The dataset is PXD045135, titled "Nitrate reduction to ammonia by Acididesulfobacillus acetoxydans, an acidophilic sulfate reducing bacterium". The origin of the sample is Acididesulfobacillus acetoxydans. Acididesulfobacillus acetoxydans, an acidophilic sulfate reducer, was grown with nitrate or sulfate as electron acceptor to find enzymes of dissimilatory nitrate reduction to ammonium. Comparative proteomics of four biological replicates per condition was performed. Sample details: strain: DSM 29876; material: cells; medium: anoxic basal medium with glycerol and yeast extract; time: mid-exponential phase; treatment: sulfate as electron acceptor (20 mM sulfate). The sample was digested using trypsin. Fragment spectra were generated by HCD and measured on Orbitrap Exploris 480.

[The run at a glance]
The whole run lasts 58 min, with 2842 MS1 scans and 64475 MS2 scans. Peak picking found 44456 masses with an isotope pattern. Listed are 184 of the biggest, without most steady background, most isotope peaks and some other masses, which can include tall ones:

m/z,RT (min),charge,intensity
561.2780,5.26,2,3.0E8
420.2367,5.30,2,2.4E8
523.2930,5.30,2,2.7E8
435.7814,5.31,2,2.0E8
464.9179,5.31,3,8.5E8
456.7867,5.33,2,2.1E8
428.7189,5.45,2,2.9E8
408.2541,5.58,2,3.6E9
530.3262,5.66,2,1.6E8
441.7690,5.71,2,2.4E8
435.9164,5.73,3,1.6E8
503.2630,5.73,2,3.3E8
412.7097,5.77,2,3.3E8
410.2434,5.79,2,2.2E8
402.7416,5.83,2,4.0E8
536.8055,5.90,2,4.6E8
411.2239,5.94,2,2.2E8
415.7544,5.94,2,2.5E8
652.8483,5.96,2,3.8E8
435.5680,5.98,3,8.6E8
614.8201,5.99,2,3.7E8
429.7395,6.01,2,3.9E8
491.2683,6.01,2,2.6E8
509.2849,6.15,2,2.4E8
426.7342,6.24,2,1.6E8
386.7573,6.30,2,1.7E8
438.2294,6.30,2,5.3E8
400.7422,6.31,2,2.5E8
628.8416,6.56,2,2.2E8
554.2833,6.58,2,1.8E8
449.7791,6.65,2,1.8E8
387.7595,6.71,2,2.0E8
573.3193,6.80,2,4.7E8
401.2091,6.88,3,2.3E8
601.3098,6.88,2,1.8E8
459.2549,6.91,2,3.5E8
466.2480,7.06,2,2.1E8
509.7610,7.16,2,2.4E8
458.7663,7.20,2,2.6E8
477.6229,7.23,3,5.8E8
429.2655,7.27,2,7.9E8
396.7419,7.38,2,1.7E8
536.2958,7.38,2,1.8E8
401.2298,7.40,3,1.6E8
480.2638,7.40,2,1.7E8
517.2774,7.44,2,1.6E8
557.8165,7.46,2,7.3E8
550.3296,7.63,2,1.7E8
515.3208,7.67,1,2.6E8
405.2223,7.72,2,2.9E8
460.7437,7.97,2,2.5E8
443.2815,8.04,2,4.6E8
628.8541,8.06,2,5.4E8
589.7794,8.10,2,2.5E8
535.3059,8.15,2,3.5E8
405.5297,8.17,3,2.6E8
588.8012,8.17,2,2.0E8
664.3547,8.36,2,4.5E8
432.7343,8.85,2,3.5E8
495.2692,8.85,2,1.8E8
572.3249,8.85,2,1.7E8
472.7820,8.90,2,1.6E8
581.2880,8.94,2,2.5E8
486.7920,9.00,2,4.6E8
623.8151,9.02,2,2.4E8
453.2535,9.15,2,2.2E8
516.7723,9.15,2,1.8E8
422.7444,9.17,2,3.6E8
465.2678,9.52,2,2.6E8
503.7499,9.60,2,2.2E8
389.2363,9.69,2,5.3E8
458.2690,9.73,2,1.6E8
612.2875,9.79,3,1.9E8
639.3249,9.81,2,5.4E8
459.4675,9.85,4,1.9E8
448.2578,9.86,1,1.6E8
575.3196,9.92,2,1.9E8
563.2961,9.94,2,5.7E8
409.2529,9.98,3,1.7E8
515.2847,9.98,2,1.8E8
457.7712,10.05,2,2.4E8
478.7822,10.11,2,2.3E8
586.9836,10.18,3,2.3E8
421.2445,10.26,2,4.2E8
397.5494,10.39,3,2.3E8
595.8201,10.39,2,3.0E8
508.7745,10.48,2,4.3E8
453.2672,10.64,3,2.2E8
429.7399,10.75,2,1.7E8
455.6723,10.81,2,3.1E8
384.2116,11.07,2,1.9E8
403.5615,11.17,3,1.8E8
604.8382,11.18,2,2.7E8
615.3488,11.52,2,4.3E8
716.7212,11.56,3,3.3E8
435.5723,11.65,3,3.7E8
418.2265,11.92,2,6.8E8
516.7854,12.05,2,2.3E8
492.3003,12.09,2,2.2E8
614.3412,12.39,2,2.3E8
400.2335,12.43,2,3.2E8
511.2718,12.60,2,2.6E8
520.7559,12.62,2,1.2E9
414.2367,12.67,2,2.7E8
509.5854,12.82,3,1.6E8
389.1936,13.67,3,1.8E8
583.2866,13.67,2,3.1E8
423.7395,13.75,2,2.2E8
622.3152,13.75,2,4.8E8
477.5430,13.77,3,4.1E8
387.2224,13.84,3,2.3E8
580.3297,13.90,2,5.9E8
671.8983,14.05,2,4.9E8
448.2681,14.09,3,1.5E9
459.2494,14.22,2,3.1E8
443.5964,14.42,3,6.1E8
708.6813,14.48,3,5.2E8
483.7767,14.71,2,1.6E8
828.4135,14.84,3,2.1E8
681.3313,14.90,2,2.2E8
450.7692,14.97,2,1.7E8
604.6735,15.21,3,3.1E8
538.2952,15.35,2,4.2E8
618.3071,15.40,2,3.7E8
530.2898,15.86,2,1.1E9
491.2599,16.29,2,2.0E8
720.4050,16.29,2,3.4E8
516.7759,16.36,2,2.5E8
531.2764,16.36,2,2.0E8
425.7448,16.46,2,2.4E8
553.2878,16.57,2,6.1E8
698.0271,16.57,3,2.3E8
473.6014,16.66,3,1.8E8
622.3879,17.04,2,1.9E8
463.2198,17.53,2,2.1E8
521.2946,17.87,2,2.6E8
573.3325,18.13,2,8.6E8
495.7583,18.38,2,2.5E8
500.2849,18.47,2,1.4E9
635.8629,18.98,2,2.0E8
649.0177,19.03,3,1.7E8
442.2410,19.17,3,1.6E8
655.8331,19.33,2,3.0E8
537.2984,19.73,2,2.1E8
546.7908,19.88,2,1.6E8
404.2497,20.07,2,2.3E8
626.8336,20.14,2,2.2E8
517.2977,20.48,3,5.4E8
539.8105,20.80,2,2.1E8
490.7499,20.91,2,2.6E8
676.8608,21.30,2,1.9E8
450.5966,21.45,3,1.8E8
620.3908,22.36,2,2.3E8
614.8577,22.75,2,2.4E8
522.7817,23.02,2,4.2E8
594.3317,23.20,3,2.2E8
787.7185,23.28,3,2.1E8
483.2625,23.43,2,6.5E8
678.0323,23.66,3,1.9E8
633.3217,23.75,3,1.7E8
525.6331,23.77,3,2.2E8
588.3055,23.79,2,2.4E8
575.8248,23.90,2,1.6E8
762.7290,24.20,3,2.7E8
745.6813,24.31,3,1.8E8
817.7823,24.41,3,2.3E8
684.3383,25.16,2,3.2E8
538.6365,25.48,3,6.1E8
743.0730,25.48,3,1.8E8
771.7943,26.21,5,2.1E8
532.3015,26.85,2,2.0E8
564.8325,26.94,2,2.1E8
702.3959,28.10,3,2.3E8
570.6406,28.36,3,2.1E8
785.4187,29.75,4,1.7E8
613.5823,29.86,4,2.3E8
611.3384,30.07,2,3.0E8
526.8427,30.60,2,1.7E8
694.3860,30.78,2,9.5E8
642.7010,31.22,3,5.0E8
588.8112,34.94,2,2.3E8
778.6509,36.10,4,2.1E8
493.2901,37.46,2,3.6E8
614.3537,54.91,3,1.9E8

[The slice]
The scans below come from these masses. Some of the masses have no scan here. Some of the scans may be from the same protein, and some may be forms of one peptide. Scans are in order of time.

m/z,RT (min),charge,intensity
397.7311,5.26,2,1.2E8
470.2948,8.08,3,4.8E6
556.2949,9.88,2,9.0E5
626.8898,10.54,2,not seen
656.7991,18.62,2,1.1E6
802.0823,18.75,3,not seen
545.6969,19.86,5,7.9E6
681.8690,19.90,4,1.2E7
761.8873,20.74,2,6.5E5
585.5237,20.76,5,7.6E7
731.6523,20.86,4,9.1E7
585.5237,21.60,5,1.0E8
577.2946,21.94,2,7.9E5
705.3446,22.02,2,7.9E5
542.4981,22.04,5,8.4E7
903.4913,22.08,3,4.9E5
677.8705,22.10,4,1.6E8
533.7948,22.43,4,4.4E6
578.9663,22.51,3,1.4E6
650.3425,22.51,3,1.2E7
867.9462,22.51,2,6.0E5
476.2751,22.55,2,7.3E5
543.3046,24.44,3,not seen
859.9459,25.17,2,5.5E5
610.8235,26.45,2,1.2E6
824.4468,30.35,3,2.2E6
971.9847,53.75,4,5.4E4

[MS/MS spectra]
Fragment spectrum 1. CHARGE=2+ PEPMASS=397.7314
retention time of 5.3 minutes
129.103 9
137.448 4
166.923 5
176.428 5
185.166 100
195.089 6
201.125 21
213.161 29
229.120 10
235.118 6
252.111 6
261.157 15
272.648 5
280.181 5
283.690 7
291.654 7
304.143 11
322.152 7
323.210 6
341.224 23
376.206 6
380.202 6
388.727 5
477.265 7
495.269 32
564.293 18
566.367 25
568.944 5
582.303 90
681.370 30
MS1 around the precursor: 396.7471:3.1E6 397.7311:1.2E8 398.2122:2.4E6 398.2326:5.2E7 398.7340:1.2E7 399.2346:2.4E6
Peak assignments:
261.157 y_3
495.269 y_5
582.303 y_6
291.654 y_6^2
681.370 y_7
213.161 b_2
129.103 y_1-18
564.293 y_6-18
185.166 a_2
388.727 parent-18^2
195.089 internal-HG
235.118 internal-PH
252.111 internal-HGG
304.143 internal-SPH-18
322.152 internal-SPH
Suggested sequence: LVSPHGGK [almost certain, 99%]
Protein: Sulfate adenylyltransferase (sat, A0A8S0WL52)

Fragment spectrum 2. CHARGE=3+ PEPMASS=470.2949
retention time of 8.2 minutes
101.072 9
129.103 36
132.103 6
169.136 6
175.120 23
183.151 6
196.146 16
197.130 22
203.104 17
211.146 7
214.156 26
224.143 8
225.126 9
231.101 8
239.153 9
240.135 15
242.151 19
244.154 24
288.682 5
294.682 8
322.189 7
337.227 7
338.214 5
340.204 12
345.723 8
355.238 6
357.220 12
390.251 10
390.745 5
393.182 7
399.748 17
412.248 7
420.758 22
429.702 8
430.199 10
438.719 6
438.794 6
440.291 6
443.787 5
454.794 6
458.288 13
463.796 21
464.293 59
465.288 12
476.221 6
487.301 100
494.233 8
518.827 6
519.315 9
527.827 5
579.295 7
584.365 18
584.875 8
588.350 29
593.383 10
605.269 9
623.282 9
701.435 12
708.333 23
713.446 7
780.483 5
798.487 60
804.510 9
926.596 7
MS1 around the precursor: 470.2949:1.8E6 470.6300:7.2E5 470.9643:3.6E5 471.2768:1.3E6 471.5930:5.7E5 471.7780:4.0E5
Peak assignments:
175.120 y_1
390.251 y_3
487.301 y_4
244.154 y_4^2
588.350 y_5
294.682 y_5^2
701.435 y_6
798.487 y_7
399.748 y_7^2
926.596 y_8
463.796 y_8^2
527.827 y_9^2
584.365 y_10^2
242.151 b_2
355.238 b_3
780.483 y_7-18
390.745 y_7-18^2
454.794 y_8-18^2
518.827 y_9-18^2
519.315 y_9-17^2
224.143 b_2-18
225.126 b_2-17
337.227 b_3-18
338.214 b_3-17
465.288 b_4-18
593.383 b_5-18
345.723 b_6-18^2
804.510 b_7-17
101.072 a_1
214.156 a_2
464.293 parent-18^3
183.151 internal-PL-28
211.146 internal-PL
440.291 internal-KPLT
Suggested sequence: QILQKPLTPSKR [almost certain, 99%]
Protein: DNA topoisomerase 3 (topB, A0A8S0VX17)

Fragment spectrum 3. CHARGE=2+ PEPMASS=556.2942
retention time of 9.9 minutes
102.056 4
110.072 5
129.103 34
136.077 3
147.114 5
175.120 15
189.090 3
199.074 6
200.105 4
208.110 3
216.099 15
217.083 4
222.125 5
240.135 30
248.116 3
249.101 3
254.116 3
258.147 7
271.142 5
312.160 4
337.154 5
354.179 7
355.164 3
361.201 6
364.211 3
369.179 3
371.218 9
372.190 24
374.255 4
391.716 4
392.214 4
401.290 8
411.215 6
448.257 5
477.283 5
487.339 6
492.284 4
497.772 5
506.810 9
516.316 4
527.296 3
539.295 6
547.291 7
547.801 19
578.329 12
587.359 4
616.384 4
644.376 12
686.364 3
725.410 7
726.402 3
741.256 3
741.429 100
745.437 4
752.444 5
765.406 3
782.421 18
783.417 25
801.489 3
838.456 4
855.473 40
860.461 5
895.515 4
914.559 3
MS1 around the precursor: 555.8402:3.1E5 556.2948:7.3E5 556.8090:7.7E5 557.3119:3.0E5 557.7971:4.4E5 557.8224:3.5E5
Peak assignments:
175.120 y_1
477.283 y_4
578.329 y_5
725.410 y_6
782.421 y_7
391.716 y_7^2
895.515 y_8
448.257 y_8^2
217.083 b_2
765.406 y_7-17
199.074 b_2-18
312.160 b_3-18
369.179 b_4-18
102.056 a_1
189.090 a_2
547.291 parent-18^2
Suggested sequence: ESLGFTSSKR [almost certain, 99%]
Protein: DNA topoisomerase 3 (topB, A0A8S0VX17)

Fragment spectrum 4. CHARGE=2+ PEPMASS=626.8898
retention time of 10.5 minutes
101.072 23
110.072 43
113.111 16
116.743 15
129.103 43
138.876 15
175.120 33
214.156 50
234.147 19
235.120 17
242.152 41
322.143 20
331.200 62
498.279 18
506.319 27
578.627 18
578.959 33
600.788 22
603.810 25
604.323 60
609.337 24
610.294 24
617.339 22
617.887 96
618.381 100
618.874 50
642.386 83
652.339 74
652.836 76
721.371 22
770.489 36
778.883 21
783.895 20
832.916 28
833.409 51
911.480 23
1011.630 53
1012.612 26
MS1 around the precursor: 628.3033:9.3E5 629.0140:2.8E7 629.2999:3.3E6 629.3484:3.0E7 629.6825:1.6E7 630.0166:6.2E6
Against scan 2, the neutral mass is about 156.10 Da lighter. Recurring here: scan 2's b_2. Shifted by that mass, divided by the ion's charge: scan 2's y_3 to 234.147 (y_2 here), y_4 to 331.200 (y_3 here), y_7 to 642.386 (y_6 here), y_8 to 770.489 (y_7 here), y_10^2 to 506.319 (y_9^2 here).
Peak assignments:
234.147 y_2
331.200 y_3
642.386 y_6
770.489 y_7
1011.630 y_9
506.319 y_9^2
242.152 b_2
129.103 y_1-18
101.072 a_1
214.156 a_2
617.887 parent-18^2
618.381 parent-17^2
Suggested sequence: QILQKPLTPSK [almost certain, 99%]
Protein: DNA topoisomerase 3 (topB, A0A8S0VX17)

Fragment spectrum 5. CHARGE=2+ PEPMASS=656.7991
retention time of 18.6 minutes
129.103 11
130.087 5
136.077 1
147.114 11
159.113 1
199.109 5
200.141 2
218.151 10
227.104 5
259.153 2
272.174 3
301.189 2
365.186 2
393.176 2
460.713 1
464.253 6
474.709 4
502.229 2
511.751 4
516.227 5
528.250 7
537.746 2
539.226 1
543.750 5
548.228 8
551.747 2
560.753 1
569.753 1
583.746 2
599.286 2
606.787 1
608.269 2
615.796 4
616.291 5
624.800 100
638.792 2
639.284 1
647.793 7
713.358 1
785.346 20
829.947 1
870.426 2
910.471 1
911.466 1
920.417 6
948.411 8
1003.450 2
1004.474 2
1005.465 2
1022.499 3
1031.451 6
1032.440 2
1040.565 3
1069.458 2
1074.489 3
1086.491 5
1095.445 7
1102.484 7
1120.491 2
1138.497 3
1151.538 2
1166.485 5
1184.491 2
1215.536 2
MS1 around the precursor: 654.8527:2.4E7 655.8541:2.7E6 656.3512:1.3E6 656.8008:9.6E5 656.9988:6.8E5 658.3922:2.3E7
Peak assignments:
147.114 y_1
218.151 y_2
365.186 y_3
528.250 y_4
870.426 y_7
1086.491 y_9
543.750 y_9^2
1215.536 y_10
608.269 y_10^2
227.104 b_2
599.286 b_5
785.346 b_7
393.176 b_7^2
948.411 b_8
474.709 b_8^2
1095.445 b_9
548.228 b_9^2
1166.485 b_10
583.746 b_10^2
129.103 y_1-18
130.087 y_1-17
200.141 y_2-18
301.189 y_3-64
464.253 y_4-64
1022.499 y_9-64
1069.458 y_9-17
511.751 y_9-64^2
1151.538 y_10-64
1031.451 b_9-64
539.226 b_9-18^2
1102.484 b_10-64
199.109 a_2
920.417 a_8
624.800 parent-64^2
647.793 parent-18^2
502.229 internal-ESER
136.077 Imm-Y
Suggested sequence: PESERADYM(ox)AK [almost certain, 99%]
Protein: Sulfate adenylyltransferase (sat, A0A8S0WL52)

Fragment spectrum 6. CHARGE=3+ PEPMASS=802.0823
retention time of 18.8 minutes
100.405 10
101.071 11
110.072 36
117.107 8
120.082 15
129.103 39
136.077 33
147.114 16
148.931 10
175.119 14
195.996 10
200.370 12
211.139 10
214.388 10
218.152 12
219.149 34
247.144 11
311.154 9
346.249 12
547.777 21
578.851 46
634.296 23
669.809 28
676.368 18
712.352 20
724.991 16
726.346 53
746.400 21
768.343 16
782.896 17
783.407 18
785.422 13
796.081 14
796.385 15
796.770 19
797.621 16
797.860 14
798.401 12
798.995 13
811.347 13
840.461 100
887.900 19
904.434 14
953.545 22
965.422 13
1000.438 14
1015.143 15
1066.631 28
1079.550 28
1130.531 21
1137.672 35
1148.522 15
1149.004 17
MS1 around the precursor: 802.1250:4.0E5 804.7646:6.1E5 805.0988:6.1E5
Peak assignments:
175.119 y_1
840.461 y_7
953.545 y_8
1066.631 y_9
1137.672 y_10
1079.550 y_19^2
247.144 b_2
1130.531 b_10
634.296 b_11^2
669.809 b_12^2
726.346 b_13^2
782.896 b_14^2
219.149 a_2
796.081 parent-18^3
101.071 Imm-Q
110.072 Imm-H
120.082 Imm-F
Suggested sequence: FVDDSKVSDHHALIPTEQPLR [highly likely, 90%]
Protein: DNA topoisomerase 3 (topB, A0A8S0VX17)

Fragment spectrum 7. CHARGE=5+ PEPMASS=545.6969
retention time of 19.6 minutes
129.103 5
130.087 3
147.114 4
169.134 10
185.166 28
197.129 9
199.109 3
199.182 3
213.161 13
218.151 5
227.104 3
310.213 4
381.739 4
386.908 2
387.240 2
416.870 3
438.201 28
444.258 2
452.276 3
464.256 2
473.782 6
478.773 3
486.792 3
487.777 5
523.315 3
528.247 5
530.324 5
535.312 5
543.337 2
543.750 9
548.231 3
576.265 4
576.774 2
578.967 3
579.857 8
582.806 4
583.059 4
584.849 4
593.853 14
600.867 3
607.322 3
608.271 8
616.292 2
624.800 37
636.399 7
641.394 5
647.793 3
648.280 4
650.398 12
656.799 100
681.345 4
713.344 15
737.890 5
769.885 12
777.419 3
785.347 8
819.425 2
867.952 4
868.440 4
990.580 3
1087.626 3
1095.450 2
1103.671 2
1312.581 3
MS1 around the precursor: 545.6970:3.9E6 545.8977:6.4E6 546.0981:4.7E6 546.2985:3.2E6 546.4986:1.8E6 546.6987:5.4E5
Against scan 5, the neutral mass is about 1411.86 Da heavier. The peaks in common include scan 5's y_1, y_2, y_4, y_9^2 and y_10^2.
Peak assignments:
147.114 y_1
218.151 y_2
528.247 y_4
543.750 y_9^2
608.271 y_10^2
1312.581 y_11
656.799 y_11^2
438.201 y_11^3
713.344 y_12^2
769.885 y_13^2
819.425 y_14^2
867.952 y_15^2
578.967 y_15^3
213.161 b_2
990.580 b_10
1087.626 b_11
593.853 b_12^2
650.398 b_13^2
129.103 y_1-18
130.087 y_1-17
464.256 y_4-64
624.800 y_11-64^2
647.793 y_11-18^2
648.280 y_11-17^2
681.345 y_12-64^2
737.890 y_13-64^2
486.792 b_10-18^2
535.312 b_11-18^2
584.849 b_12-18^2
641.394 b_13-18^2
185.166 a_2
169.134 internal-PV-28
197.129 internal-PV
199.109 internal-TP
227.104 internal-PE
310.213 internal-PVL
Suggested sequence: LVSPHGGKLTPVLLPESERADYM(ox)AK [highly likely, 90%]
Protein: Sulfate adenylyltransferase (sat, A0A8S0WL52)

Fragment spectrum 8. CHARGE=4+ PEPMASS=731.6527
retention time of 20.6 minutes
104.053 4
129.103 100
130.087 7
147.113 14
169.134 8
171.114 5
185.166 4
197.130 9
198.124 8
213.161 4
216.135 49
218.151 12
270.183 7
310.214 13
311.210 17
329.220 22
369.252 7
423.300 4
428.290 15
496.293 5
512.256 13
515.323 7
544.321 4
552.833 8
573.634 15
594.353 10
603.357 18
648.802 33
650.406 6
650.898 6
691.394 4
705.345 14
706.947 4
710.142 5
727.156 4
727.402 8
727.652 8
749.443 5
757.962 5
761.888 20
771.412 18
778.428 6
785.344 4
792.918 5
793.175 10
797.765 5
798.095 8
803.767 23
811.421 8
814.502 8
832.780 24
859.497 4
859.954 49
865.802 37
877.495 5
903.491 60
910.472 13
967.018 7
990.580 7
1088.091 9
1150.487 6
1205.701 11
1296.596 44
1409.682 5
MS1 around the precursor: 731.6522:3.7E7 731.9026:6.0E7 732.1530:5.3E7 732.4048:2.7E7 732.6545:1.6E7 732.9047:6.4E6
Against scan 7, this peptide measures about 199.13 Da heavier. Shared peaks include scan 7's b_2, b_10, y_1 and y_2.
Peak assignments:
147.113 y_1
218.151 y_2
778.428 y_21^3
213.161 b_2
990.580 b_10
544.321 b_11^2
706.947 b_14^2
129.103 y_1-18
130.087 y_1-17
329.220 y_3-17
910.472 y_16-17^2
185.166 a_2
727.156 parent-18^4
727.402 parent-17^4
104.053 Imm-M
727.652 parent-17^4 isotope
Suggested sequence: LVSPHGGKLTPVLLPESERADYM(ox)AKAK [highly likely, 90%]
Protein: Sulfate adenylyltransferase (sat, A0A8S0WL52)

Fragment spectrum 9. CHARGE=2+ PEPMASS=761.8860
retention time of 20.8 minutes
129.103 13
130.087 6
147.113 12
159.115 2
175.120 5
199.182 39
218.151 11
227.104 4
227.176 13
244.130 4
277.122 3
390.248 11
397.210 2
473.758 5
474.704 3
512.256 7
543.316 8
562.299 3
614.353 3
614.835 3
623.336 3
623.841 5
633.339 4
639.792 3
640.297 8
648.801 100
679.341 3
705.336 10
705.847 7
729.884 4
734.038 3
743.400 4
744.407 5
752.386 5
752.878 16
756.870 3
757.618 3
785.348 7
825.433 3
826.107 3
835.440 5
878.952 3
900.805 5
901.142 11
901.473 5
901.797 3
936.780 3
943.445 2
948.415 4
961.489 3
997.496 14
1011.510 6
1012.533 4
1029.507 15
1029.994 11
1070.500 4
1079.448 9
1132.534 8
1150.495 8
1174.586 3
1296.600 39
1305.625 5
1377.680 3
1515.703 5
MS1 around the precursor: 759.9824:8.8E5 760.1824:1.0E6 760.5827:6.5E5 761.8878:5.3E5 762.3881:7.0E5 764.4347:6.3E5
Against scan 5, the neutral mass is about 210.17 Da heavier. Shared peaks include scan 5's y_1 and y_2. Shifted by that mass: that scan's b_9 to 1305.625 (b_11 here).
Peak assignments:
147.113 y_1
218.151 y_2
512.256 y_4
1070.500 y_9
1296.600 y_11
648.801 y_11^2
705.336 y_12^2
227.176 b_2
1011.510 b_9
1174.586 b_10
1305.625 b_11
129.103 y_1-18
130.087 y_1-17
639.792 y_11-18^2
640.297 y_11-17^2
199.182 a_2
752.878 parent-18^2
227.104 internal-PE
Suggested sequence: LLPESERADYMAK [almost certain, 99%]
Protein: Sulfate adenylyltransferase (sat, A0A8S0WL52)

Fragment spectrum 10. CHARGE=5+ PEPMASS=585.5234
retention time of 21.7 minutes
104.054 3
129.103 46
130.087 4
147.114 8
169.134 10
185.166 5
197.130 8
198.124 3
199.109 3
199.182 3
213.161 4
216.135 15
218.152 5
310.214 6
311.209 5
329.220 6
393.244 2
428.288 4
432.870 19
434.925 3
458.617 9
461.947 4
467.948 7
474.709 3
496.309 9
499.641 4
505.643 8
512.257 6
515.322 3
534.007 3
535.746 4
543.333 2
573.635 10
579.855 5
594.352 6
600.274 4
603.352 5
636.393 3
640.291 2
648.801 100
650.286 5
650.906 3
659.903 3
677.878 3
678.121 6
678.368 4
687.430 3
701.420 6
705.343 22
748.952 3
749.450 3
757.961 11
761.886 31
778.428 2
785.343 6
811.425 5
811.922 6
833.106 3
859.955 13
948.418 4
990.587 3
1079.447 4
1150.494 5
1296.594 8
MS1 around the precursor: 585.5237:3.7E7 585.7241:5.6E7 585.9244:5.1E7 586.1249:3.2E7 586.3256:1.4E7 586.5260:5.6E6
Same neutral mass as scan 8, at another charge. Shared peaks include that scan's b_2, b_10, y_1, y_2 and y_21^3.
Peak assignments:
147.114 y_1
218.152 y_2
778.428 y_21^3
213.161 b_2
990.587 b_10
129.103 y_1-18
130.087 y_1-17
329.220 y_3-17
185.166 a_2
104.054 Imm-M
Suggested sequence: LVSPHGGKLTPVLLPESERADYM(ox)AKAK [about even, 60%]
Protein: Sulfate adenylyltransferase (sat, A0A8S0WL52), if the peptide is right

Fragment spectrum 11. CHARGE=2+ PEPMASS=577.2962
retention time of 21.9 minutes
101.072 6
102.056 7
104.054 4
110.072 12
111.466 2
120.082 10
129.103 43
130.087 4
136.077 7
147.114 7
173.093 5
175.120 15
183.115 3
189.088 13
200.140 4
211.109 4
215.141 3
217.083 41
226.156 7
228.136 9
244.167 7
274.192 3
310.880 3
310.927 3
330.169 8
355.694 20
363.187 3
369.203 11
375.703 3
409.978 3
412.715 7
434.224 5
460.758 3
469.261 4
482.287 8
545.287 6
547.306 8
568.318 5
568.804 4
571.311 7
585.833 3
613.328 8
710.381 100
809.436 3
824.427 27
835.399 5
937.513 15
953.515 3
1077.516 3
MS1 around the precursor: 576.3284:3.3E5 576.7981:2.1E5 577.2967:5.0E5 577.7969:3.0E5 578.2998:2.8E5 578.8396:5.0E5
Peak assignments: nothing assigned
Suggested sequence: not identified

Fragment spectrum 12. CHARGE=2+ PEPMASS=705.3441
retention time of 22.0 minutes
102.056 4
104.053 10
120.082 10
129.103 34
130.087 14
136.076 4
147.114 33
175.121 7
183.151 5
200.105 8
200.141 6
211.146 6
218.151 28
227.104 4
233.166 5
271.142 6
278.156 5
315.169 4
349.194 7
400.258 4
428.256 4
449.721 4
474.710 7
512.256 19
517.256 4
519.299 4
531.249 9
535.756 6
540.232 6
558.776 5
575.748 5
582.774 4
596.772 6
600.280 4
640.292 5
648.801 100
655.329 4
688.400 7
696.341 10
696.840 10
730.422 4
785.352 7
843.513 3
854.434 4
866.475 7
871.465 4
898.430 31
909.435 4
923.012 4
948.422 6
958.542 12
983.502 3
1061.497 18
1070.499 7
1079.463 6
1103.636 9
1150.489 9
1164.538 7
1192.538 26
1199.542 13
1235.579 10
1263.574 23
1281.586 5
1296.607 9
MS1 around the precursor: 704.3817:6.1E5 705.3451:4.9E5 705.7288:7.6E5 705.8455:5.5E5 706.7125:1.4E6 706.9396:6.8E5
Compared with scan 9, this peptide measures about 113.08 Da lighter. Recurring here: that scan's y_1, y_2, y_4, y_9, y_11 and y_11^2. Shifted by that mass: that scan's b_9 to 898.430 (b_8 here), b_10 to 1061.497 (b_9 here), b_11 to 1192.538 (b_10 here).
Peak assignments:
147.114 y_1
218.151 y_2
349.194 y_3
512.256 y_4
854.434 y_7
1070.499 y_9
535.756 y_9^2
1199.542 y_10
600.280 y_10^2
1296.607 y_11
648.801 y_11^2
211.146 b_2
898.430 b_8
449.721 b_8^2
1061.497 b_9
531.249 b_9^2
1192.538 b_10
596.772 b_10^2
1263.574 b_11
129.103 y_1-18
130.087 y_1-17
200.141 y_2-18
640.292 y_11-17^2
183.151 a_2
1164.538 a_10
1235.579 a_11
696.341 parent-18^2
696.840 parent-17^2
227.104 internal-PE
102.056 Imm-E
104.053 Imm-M
136.076 Imm-Y
Suggested sequence: LPESERADYMAK [almost certain, 99%]
Protein: Sulfate adenylyltransferase (sat, A0A8S0WL52)

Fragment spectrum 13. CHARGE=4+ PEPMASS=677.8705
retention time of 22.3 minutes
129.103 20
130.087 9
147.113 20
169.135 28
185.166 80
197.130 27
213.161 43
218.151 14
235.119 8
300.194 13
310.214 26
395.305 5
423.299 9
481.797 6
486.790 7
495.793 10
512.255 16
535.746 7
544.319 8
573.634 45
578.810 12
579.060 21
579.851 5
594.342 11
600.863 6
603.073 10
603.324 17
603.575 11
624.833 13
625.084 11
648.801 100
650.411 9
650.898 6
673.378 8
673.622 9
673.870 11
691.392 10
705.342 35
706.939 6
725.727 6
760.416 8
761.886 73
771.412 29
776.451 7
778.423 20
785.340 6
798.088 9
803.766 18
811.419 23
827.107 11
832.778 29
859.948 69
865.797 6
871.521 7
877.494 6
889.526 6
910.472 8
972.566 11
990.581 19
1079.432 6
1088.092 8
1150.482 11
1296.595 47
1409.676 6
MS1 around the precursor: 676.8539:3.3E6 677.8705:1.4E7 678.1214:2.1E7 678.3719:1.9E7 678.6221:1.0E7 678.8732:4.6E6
Compared with scan 7, this peptide measures about 16.00 Da lighter. Recurring here: scan 7's b_2, b_10, y_1 and y_2. Shifted by that mass, divided by the ion's charge: that scan's y_4 to 512.255, y_11 to 1296.595, y_11^2 to 648.801, y_12^2 to 705.342, y_13^2 to 761.886.
Peak assignments:
147.113 y_1
218.151 y_2
512.255 y_4
1296.595 y_11
648.801 y_11^2
1409.676 y_12
705.342 y_12^2
761.886 y_13^2
811.419 y_14^2
859.948 y_15^2
573.634 y_15^3
910.472 y_16^2
1088.092 y_20^2
725.727 y_20^3
771.412 y_21^3
803.766 y_22^3
603.073 y_22^4
832.778 y_23^3
624.833 y_23^4
865.797 y_24^3
213.161 b_2
300.194 b_3
776.451 b_8
889.526 b_9
990.581 b_10
495.793 b_10^2
544.319 b_11^2
706.939 b_14^2
129.103 y_1-18
130.087 y_1-17
871.521 b_9-18
972.566 b_10-18
486.790 b_10-18^2
185.166 a_2
169.135 internal-PV-28
197.130 internal-PV
235.119 internal-PH
310.214 internal-PVL
423.299 internal-PVLL
603.324 y_22^4 isotope
603.575 y_22^4 2nd isotope
625.084 y_23^4 isotope
Suggested sequence: LVSPHGGKLTPVLLPESERADYMAK [almost certain, 99%]
Protein: Sulfate adenylyltransferase (sat, A0A8S0WL52)

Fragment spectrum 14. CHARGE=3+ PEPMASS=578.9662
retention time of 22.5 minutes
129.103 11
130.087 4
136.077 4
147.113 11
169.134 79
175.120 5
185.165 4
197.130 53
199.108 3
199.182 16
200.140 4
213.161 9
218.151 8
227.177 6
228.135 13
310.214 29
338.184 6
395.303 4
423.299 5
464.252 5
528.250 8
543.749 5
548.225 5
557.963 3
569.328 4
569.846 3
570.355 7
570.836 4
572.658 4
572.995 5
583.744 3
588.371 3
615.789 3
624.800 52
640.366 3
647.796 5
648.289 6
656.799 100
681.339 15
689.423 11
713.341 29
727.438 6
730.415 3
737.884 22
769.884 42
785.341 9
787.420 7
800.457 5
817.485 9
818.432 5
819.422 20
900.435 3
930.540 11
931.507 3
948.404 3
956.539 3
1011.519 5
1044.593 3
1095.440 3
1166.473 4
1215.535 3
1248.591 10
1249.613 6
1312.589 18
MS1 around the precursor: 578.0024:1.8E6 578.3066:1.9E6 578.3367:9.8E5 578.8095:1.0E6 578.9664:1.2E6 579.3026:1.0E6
Relative to scan 5, the neutral mass is about 422.29 Da heavier. Recurring here: that scan's y_1, y_2, y_4, y_9^2 and y_10. Shifted by that mass, divided by the ion's charge: scan 5's y_10^2 to 819.422 (y_14^2 here).
Peak assignments:
147.113 y_1
218.151 y_2
528.250 y_4
543.749 y_9^2
1215.535 y_10
1312.589 y_11
656.799 y_11^2
713.341 y_12^2
769.884 y_13^2
819.422 y_14^2
197.130 b_2
310.214 b_3
423.299 b_4
129.103 y_1-18
130.087 y_1-17
200.140 y_2-18
464.252 y_4-64
1248.591 y_11-64
624.800 y_11-64^2
647.796 y_11-18^2
648.289 y_11-17^2
681.339 y_12-64^2
737.884 y_13-64^2
787.420 y_14-64^2
169.134 a_2
395.303 a_4
185.165 internal-VL-28
199.182 internal-LL-28
213.161 internal-VL
227.177 internal-LL
136.077 Imm-Y
Suggested sequence: PVLLPESERADYM(ox)AK [almost certain, 99%]
Protein: Sulfate adenylyltransferase (sat, A0A8S0WL52)

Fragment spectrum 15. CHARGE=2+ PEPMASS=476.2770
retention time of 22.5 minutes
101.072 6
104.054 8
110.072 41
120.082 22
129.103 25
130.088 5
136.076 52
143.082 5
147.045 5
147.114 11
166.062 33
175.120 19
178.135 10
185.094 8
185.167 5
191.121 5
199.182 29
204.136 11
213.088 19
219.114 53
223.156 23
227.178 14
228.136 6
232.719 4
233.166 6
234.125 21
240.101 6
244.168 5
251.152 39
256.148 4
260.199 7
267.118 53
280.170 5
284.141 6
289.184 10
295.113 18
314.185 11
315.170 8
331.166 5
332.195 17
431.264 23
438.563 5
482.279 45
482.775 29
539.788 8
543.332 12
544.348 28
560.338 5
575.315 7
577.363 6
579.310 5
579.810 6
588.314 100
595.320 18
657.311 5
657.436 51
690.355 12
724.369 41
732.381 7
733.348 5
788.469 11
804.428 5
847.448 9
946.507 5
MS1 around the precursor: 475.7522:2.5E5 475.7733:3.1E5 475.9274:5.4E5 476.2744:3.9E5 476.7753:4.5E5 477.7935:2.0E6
Peak assignments:
147.114 y_1
204.136 y_2
332.195 y_3
431.264 y_4
544.348 y_5
657.436 y_6
788.469 y_7
295.113 b_2
129.103 y_1-18
130.088 y_1-17
314.185 y_3-18
315.170 y_3-17
267.118 a_2
101.072 Imm-Q
104.054 Imm-M
136.076 Imm-Y
Suggested sequence: YMLLVQGK [highly likely, 90%]
Protein: DNA topoisomerase 3 (topB, A0A8S0VX17)

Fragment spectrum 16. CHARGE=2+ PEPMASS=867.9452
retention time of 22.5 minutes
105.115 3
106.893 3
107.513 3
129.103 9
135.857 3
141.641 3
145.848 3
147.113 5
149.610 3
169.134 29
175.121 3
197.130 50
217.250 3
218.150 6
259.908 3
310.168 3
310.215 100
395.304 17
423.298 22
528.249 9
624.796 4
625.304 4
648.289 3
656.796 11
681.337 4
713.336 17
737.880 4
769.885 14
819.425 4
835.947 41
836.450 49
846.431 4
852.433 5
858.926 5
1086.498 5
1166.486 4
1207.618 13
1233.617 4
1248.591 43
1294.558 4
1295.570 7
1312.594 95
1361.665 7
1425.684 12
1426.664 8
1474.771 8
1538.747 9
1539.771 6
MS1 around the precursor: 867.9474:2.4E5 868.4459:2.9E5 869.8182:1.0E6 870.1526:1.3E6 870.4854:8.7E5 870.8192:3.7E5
The same neutral mass as scan 14, at another charge and at about the same time. Shared peaks include that scan's y_1, y_2, y_4, y_11, y_11^2, y_12^2, y_13^2 and y_14^2.
Peak assignments:
147.113 y_1
218.150 y_2
528.249 y_4
1086.498 y_9
1312.594 y_11
656.796 y_11^2
1425.684 y_12
713.336 y_12^2
1538.747 y_13
769.885 y_13^2
819.425 y_14^2
197.130 b_2
310.215 b_3
423.298 b_4
1207.618 b_11
129.103 y_1-18
1248.591 y_11-64
1294.558 y_11-18
1295.570 y_11-17
624.796 y_11-64^2
648.289 y_11-17^2
1361.665 y_12-64
681.337 y_12-64^2
737.880 y_13-64^2
169.134 a_2
395.304 a_4
835.947 parent-64^2
858.926 parent-18^2
836.450 parent-64^2 isotope
Suggested sequence: PVLLPESERADYM(ox)AK [almost certain, 99%]
Protein: Sulfate adenylyltransferase (sat, A0A8S0WL52)

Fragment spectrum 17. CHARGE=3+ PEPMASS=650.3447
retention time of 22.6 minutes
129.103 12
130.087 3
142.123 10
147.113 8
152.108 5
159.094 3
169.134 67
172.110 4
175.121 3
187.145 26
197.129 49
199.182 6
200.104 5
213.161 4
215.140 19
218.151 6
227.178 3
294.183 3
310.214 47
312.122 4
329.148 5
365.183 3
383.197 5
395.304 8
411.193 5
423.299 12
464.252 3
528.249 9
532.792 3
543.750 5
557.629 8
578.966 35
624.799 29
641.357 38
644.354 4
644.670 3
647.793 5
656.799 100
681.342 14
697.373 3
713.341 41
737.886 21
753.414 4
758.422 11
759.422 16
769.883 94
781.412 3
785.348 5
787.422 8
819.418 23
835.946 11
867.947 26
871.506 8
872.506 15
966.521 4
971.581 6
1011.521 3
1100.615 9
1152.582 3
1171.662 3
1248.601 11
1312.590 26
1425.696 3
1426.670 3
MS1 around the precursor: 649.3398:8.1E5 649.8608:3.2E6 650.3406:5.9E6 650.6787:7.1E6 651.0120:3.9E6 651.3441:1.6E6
Compared with scan 14, the neutral mass is about 214.14 Da heavier. The two peak together, so the shorter may have broken off the longer in the ion source. The peaks in common include scan 14's y_2, y_4, y_9^2, y_11, y_11^2, y_12^2, y_13^2 and y_14^2.
Peak assignments:
147.113 y_1
218.151 y_2
365.183 y_3
528.249 y_4
543.750 y_9^2
1312.590 y_11
656.799 y_11^2
713.341 y_12^2
769.883 y_13^2
819.418 y_14^2
867.947 y_15^2
578.966 y_15^3
215.140 b_2
129.103 y_1-18
130.087 y_1-17
464.252 y_4-64
624.799 y_11-64^2
647.793 y_11-18^2
681.342 y_12-64^2
737.886 y_13-64^2
787.422 y_14-64^2
835.946 y_15-64^2
197.129 b_2-18
294.183 b_3-18
187.145 a_2
644.670 parent-17^3
199.182 internal-LL-28
213.161 internal-VL
227.178 internal-LL
310.214 internal-PVL
423.299 internal-PVLL
Suggested sequence: LTPVLLPESERADYM(ox)AK [almost certain, 99%]
Protein: Sulfate adenylyltransferase (sat, A0A8S0WL52)

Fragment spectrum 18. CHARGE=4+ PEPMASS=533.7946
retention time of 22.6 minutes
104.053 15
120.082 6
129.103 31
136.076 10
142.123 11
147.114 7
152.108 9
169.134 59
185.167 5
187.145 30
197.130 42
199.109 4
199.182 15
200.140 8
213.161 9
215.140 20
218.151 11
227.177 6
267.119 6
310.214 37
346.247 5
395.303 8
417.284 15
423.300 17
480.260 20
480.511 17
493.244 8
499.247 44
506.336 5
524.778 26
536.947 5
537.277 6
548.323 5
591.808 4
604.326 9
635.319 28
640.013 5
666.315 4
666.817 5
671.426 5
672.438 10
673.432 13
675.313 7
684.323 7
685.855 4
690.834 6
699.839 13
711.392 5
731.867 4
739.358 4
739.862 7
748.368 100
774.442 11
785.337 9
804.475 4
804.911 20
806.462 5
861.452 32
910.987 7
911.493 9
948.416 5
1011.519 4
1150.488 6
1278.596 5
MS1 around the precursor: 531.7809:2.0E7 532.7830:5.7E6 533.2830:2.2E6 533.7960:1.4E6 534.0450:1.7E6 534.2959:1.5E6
Compared with scan 17, the neutral mass is about 183.14 Da heavier. Shared peaks include that scan's b_2, y_1 and y_2. Shifted by that mass, divided by the ion's charge: that scan's y_3 to 548.323 (y_5 here), y_4 to 711.392 (y_6 here), y_9^2 to 635.319 (y_11^2 here), y_11^2 to 748.368 (y_13^2 here), y_12^2 to 804.911 (y_14^2 here).
Peak assignments:
147.114 y_1
218.151 y_2
346.247 y_3
417.284 y_4
548.323 y_5
711.392 y_6
591.808 y_10^2
635.319 y_11^2
699.839 y_12^2
748.368 y_13^2
499.247 y_13^3
804.911 y_14^2
536.947 y_14^3
861.452 y_15^2
910.987 y_16^2
640.013 y_17^3
480.260 y_17^4
215.140 b_2
129.103 y_1-18
200.140 y_2-18
690.834 y_12-18^2
739.358 y_13-18^2
739.862 y_13-17^2
197.130 b_2-18
506.336 b_5-18
187.145 a_2
185.167 internal-VL-28
199.109 internal-TP
199.182 internal-LL-28
213.161 internal-VL
227.177 internal-LL
310.214 internal-PVL
423.300 internal-PVLL
104.053 Imm-M
136.076 Imm-Y
480.511 y_17^4 isotope
537.277 y_14^3 isotope
911.493 y_16^2 isotope
Suggested sequence: LTPVLLPESERADYMAKAK [almost certain, 99%]
Protein: Sulfate adenylyltransferase (sat, A0A8S0WL52)

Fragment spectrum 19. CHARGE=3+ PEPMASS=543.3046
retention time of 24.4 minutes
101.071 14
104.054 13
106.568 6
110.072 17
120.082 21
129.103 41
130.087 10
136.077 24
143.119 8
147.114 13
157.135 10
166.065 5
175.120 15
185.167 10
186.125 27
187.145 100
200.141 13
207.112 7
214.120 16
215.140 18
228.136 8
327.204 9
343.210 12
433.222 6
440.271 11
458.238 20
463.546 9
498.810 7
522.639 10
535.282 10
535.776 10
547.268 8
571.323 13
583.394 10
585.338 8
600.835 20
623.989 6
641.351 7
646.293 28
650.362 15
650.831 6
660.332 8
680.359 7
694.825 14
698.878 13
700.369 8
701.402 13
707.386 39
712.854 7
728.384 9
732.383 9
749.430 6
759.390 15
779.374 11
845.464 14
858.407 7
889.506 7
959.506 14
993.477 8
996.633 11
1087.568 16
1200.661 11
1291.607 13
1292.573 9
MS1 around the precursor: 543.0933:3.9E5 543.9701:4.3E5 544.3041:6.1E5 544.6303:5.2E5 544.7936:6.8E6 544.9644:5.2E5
Peak assignments:
147.114 y_1
440.271 y_3
732.383 y_5
845.464 y_6
959.506 y_7
1087.568 y_8
1200.661 y_9
600.835 y_9^2
650.362 y_10^2
707.386 y_11^2
215.140 b_2
129.103 y_1-18
130.087 y_1-17
535.282 y_8-18^2
535.776 y_8-17^2
641.351 y_10-18^2
698.878 y_11-17^2
187.145 a_2
186.125 internal-NV-28
200.141 internal-LN-28
214.120 internal-NV
228.136 internal-LN
327.204 internal-LNV
101.071 Imm-Q
110.072 Imm-H
136.077 Imm-Y
Suggested sequence: TLNVLQNLYERHK [almost certain, 99%]
Protein: DNA topoisomerase 3 (topB, A0A8S0VX17)
Probable second peptide in the scan: TRIHDTEHWDPPATGAGIGMIDAPR/5 at m/z 543.67, with y_1 175.120, y_3 343.210, y_4 458.238, y_5 571.323, y_7 759.390

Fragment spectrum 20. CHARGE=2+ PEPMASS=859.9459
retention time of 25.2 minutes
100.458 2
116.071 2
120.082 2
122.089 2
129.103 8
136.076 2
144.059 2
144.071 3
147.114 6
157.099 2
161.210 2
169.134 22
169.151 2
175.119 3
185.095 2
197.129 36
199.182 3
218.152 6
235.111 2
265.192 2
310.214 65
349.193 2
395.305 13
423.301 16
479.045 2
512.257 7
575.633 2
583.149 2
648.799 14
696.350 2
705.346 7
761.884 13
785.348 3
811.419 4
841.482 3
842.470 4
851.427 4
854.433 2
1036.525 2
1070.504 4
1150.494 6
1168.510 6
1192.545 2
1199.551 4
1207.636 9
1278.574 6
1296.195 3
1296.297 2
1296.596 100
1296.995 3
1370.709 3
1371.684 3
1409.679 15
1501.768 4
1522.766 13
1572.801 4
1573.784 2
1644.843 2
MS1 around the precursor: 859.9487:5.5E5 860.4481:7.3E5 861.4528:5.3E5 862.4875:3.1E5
Relative to scan 16, the neutral mass is about 16.00 Da lighter. Recurring here: scan 16's b_2, b_3, b_4, b_11, y_1 and y_2. Moved by the same mass, divided by the ion's charge: scan 16's y_4 to 512.257, y_9 to 1070.504, y_11 to 1296.596, y_11^2 to 648.799, y_12 to 1409.679.
Peak assignments:
147.114 y_1
218.152 y_2
349.193 y_3
512.257 y_4
854.433 y_7
1070.504 y_9
1199.551 y_10
1296.596 y_11
648.799 y_11^2
1409.679 y_12
705.346 y_12^2
1522.766 y_13
761.884 y_13^2
811.419 y_14^2
197.129 b_2
310.214 b_3
423.301 b_4
1207.636 b_11
1370.709 b_12
1501.768 b_13
1572.801 b_14
129.103 y_1-18
1278.574 y_11-18
696.350 y_12-18^2
169.134 a_2
395.305 a_4
851.427 parent-17^2
136.076 Imm-Y
Suggested sequence: PVLLPESERADYMAK [almost certain, 99%]
Protein: Sulfate adenylyltransferase (sat, A0A8S0WL52)

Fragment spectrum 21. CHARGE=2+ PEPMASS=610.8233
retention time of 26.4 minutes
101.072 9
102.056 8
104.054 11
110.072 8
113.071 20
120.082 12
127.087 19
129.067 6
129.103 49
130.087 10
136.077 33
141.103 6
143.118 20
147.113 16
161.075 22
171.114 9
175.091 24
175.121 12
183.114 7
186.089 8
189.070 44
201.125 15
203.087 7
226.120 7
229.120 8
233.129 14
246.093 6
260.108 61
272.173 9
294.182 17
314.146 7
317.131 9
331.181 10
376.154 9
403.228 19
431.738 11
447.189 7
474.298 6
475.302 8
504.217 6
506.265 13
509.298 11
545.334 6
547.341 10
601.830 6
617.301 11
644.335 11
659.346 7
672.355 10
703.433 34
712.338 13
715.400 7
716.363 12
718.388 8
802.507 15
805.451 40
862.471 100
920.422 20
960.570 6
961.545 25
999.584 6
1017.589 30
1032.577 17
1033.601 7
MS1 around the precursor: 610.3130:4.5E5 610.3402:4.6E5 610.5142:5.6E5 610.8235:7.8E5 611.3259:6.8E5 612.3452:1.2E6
Peak assignments:
147.113 y_1
474.298 y_4
545.334 y_5
805.451 y_7
403.228 y_7^2
862.471 y_8
431.738 y_8^2
961.545 y_9
1032.577 y_10
189.070 b_2
260.108 b_3
129.103 y_1-18
130.087 y_1-17
161.075 a_2
143.118 internal-AV-28
171.114 internal-AV
175.091 internal-MA-28
201.125 internal-DL-28
203.087 internal-MA
229.120 internal-DL
447.189 internal-PYAD
659.346 internal-PYADLV
104.054 Imm-M
136.077 Imm-Y
Suggested sequence: GMAVGPYADLVK [almost certain, 99%]
Protein: DNA topoisomerase 3 (topB, A0A8S0VX17)
Probable second peptide in the scan: AGGQVTKLDKVMDLPAPYDKPGMEPDFK/5 at m/z 610.31, with b_2 129.067, b_3 186.089, y_2 294.182, b_4 314.146, y_4 506.265, y_8 920.422

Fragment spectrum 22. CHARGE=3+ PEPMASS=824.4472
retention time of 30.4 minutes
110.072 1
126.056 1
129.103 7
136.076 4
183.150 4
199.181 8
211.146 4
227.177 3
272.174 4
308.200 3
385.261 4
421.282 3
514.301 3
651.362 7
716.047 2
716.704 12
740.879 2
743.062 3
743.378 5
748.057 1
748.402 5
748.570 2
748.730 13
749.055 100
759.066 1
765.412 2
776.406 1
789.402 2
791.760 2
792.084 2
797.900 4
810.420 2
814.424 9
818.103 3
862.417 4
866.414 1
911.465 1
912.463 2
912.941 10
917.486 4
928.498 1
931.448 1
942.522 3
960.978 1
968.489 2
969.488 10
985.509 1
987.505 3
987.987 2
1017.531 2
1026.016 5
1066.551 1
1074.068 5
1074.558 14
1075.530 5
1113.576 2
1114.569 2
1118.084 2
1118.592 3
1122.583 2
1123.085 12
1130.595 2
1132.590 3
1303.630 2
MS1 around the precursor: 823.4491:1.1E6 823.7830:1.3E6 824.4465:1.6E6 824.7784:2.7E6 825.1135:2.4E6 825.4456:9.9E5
Peak assignments: nothing assigned
Suggested sequence: no peptide assigned
Seems to contain ions of: LLPPIITENYGQWKYHEIPR/3 at m/z 823.11, with b_2 227.177, y_2 272.174, b_4 421.282, y_4 514.301, y_5 651.362, y_6 814.424, y_7 942.522

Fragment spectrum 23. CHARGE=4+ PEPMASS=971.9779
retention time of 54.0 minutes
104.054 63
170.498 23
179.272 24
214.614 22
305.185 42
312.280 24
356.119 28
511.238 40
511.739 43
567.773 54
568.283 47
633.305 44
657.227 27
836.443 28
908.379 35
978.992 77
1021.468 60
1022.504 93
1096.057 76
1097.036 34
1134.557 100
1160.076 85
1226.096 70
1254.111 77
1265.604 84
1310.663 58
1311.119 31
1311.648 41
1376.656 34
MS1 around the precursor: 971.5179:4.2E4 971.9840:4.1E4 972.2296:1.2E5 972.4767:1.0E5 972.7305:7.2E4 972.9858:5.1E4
Peak assignments:
305.185 y_3
1310.663 y_12
978.992 y_18^2
1022.504 y_19^2
1096.057 y_20^2
1160.076 y_22^2
1254.111 y_24^2
908.379 b_8
1021.468 b_9
511.238 b_9^2
1134.557 b_10
567.773 b_10^2
1265.604 b_11
633.305 b_11^2
104.054 Imm-M
511.739 b_9^2 isotope
Suggested sequence: MTSRETSDLLMIGMGAFSPLTGFMGKQDYESVVGTK [highly likely, 90%]
Protein: Sulfate adenylyltransferase (sat, A0A8S0WL52)

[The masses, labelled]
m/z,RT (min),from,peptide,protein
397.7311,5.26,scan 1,LVSPHGGK,sat
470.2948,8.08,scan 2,QILQKPLTPSKR,topB
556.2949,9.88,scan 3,ESLGFTSSKR,topB
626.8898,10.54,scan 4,QILQKPLTPSK,topB
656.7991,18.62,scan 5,PESERADYM(ox)AK,sat
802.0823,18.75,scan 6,FVDDSKVSDHHALIPTEQPLR,topB
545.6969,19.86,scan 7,LVSPHGGKLTPVLLPESERADYM(ox)AK,sat
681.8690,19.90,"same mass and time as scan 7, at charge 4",LVSPHGGKLTPVLLPESERADYM(ox)AK,sat
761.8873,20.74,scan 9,LLPESERADYMAK,sat
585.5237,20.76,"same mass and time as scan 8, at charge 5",LVSPHGGKLTPVLLPESERADYM(ox)AKAK,sat
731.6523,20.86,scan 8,LVSPHGGKLTPVLLPESERADYM(ox)AKAK,sat
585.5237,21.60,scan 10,LVSPHGGKLTPVLLPESERADYM(ox)AKAK (uncertain),"sat, if the peptide is right"
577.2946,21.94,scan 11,not assigned,-
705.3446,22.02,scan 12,LPESERADYMAK,sat
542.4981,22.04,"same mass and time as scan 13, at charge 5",LVSPHGGKLTPVLLPESERADYMAK,sat
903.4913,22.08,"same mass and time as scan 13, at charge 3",LVSPHGGKLTPVLLPESERADYMAK,sat
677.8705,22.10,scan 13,LVSPHGGKLTPVLLPESERADYMAK,sat
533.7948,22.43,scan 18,LTPVLLPESERADYMAKAK,sat
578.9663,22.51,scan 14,PVLLPESERADYM(ox)AK,sat
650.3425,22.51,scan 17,LTPVLLPESERADYM(ox)AK,sat
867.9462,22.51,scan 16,PVLLPESERADYM(ox)AK,sat
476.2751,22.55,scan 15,YMLLVQGK,topB
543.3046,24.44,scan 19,TLNVLQNLYERHK,topB
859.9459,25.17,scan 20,PVLLPESERADYMAK,sat
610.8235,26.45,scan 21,GMAVGPYADLVK,topB
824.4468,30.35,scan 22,not assigned,-
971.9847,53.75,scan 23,MTSRETSDLLMIGMGAFSPLTGFMGKQDYESVVGTK,sat

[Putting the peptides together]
- Scans 1, 5, 7, 8, 9, 12, 13, 14, 16, 17, 18, 20 and 23: 10 peptides of Sulfate adenylyltransferase (sat, A0A8S0WL52). These scans cover residues 5-31 and 38-73 of its 390 residues. Scan 10 may belong here too.
- Scans 2, 3, 4, 6, 15, 19 and 21: 7 peptides of DNA topoisomerase 3 (topB, A0A8S0VX17). These scans cover residues 291-303, 329-373, 615-622 and 642-651 of its 690 residues.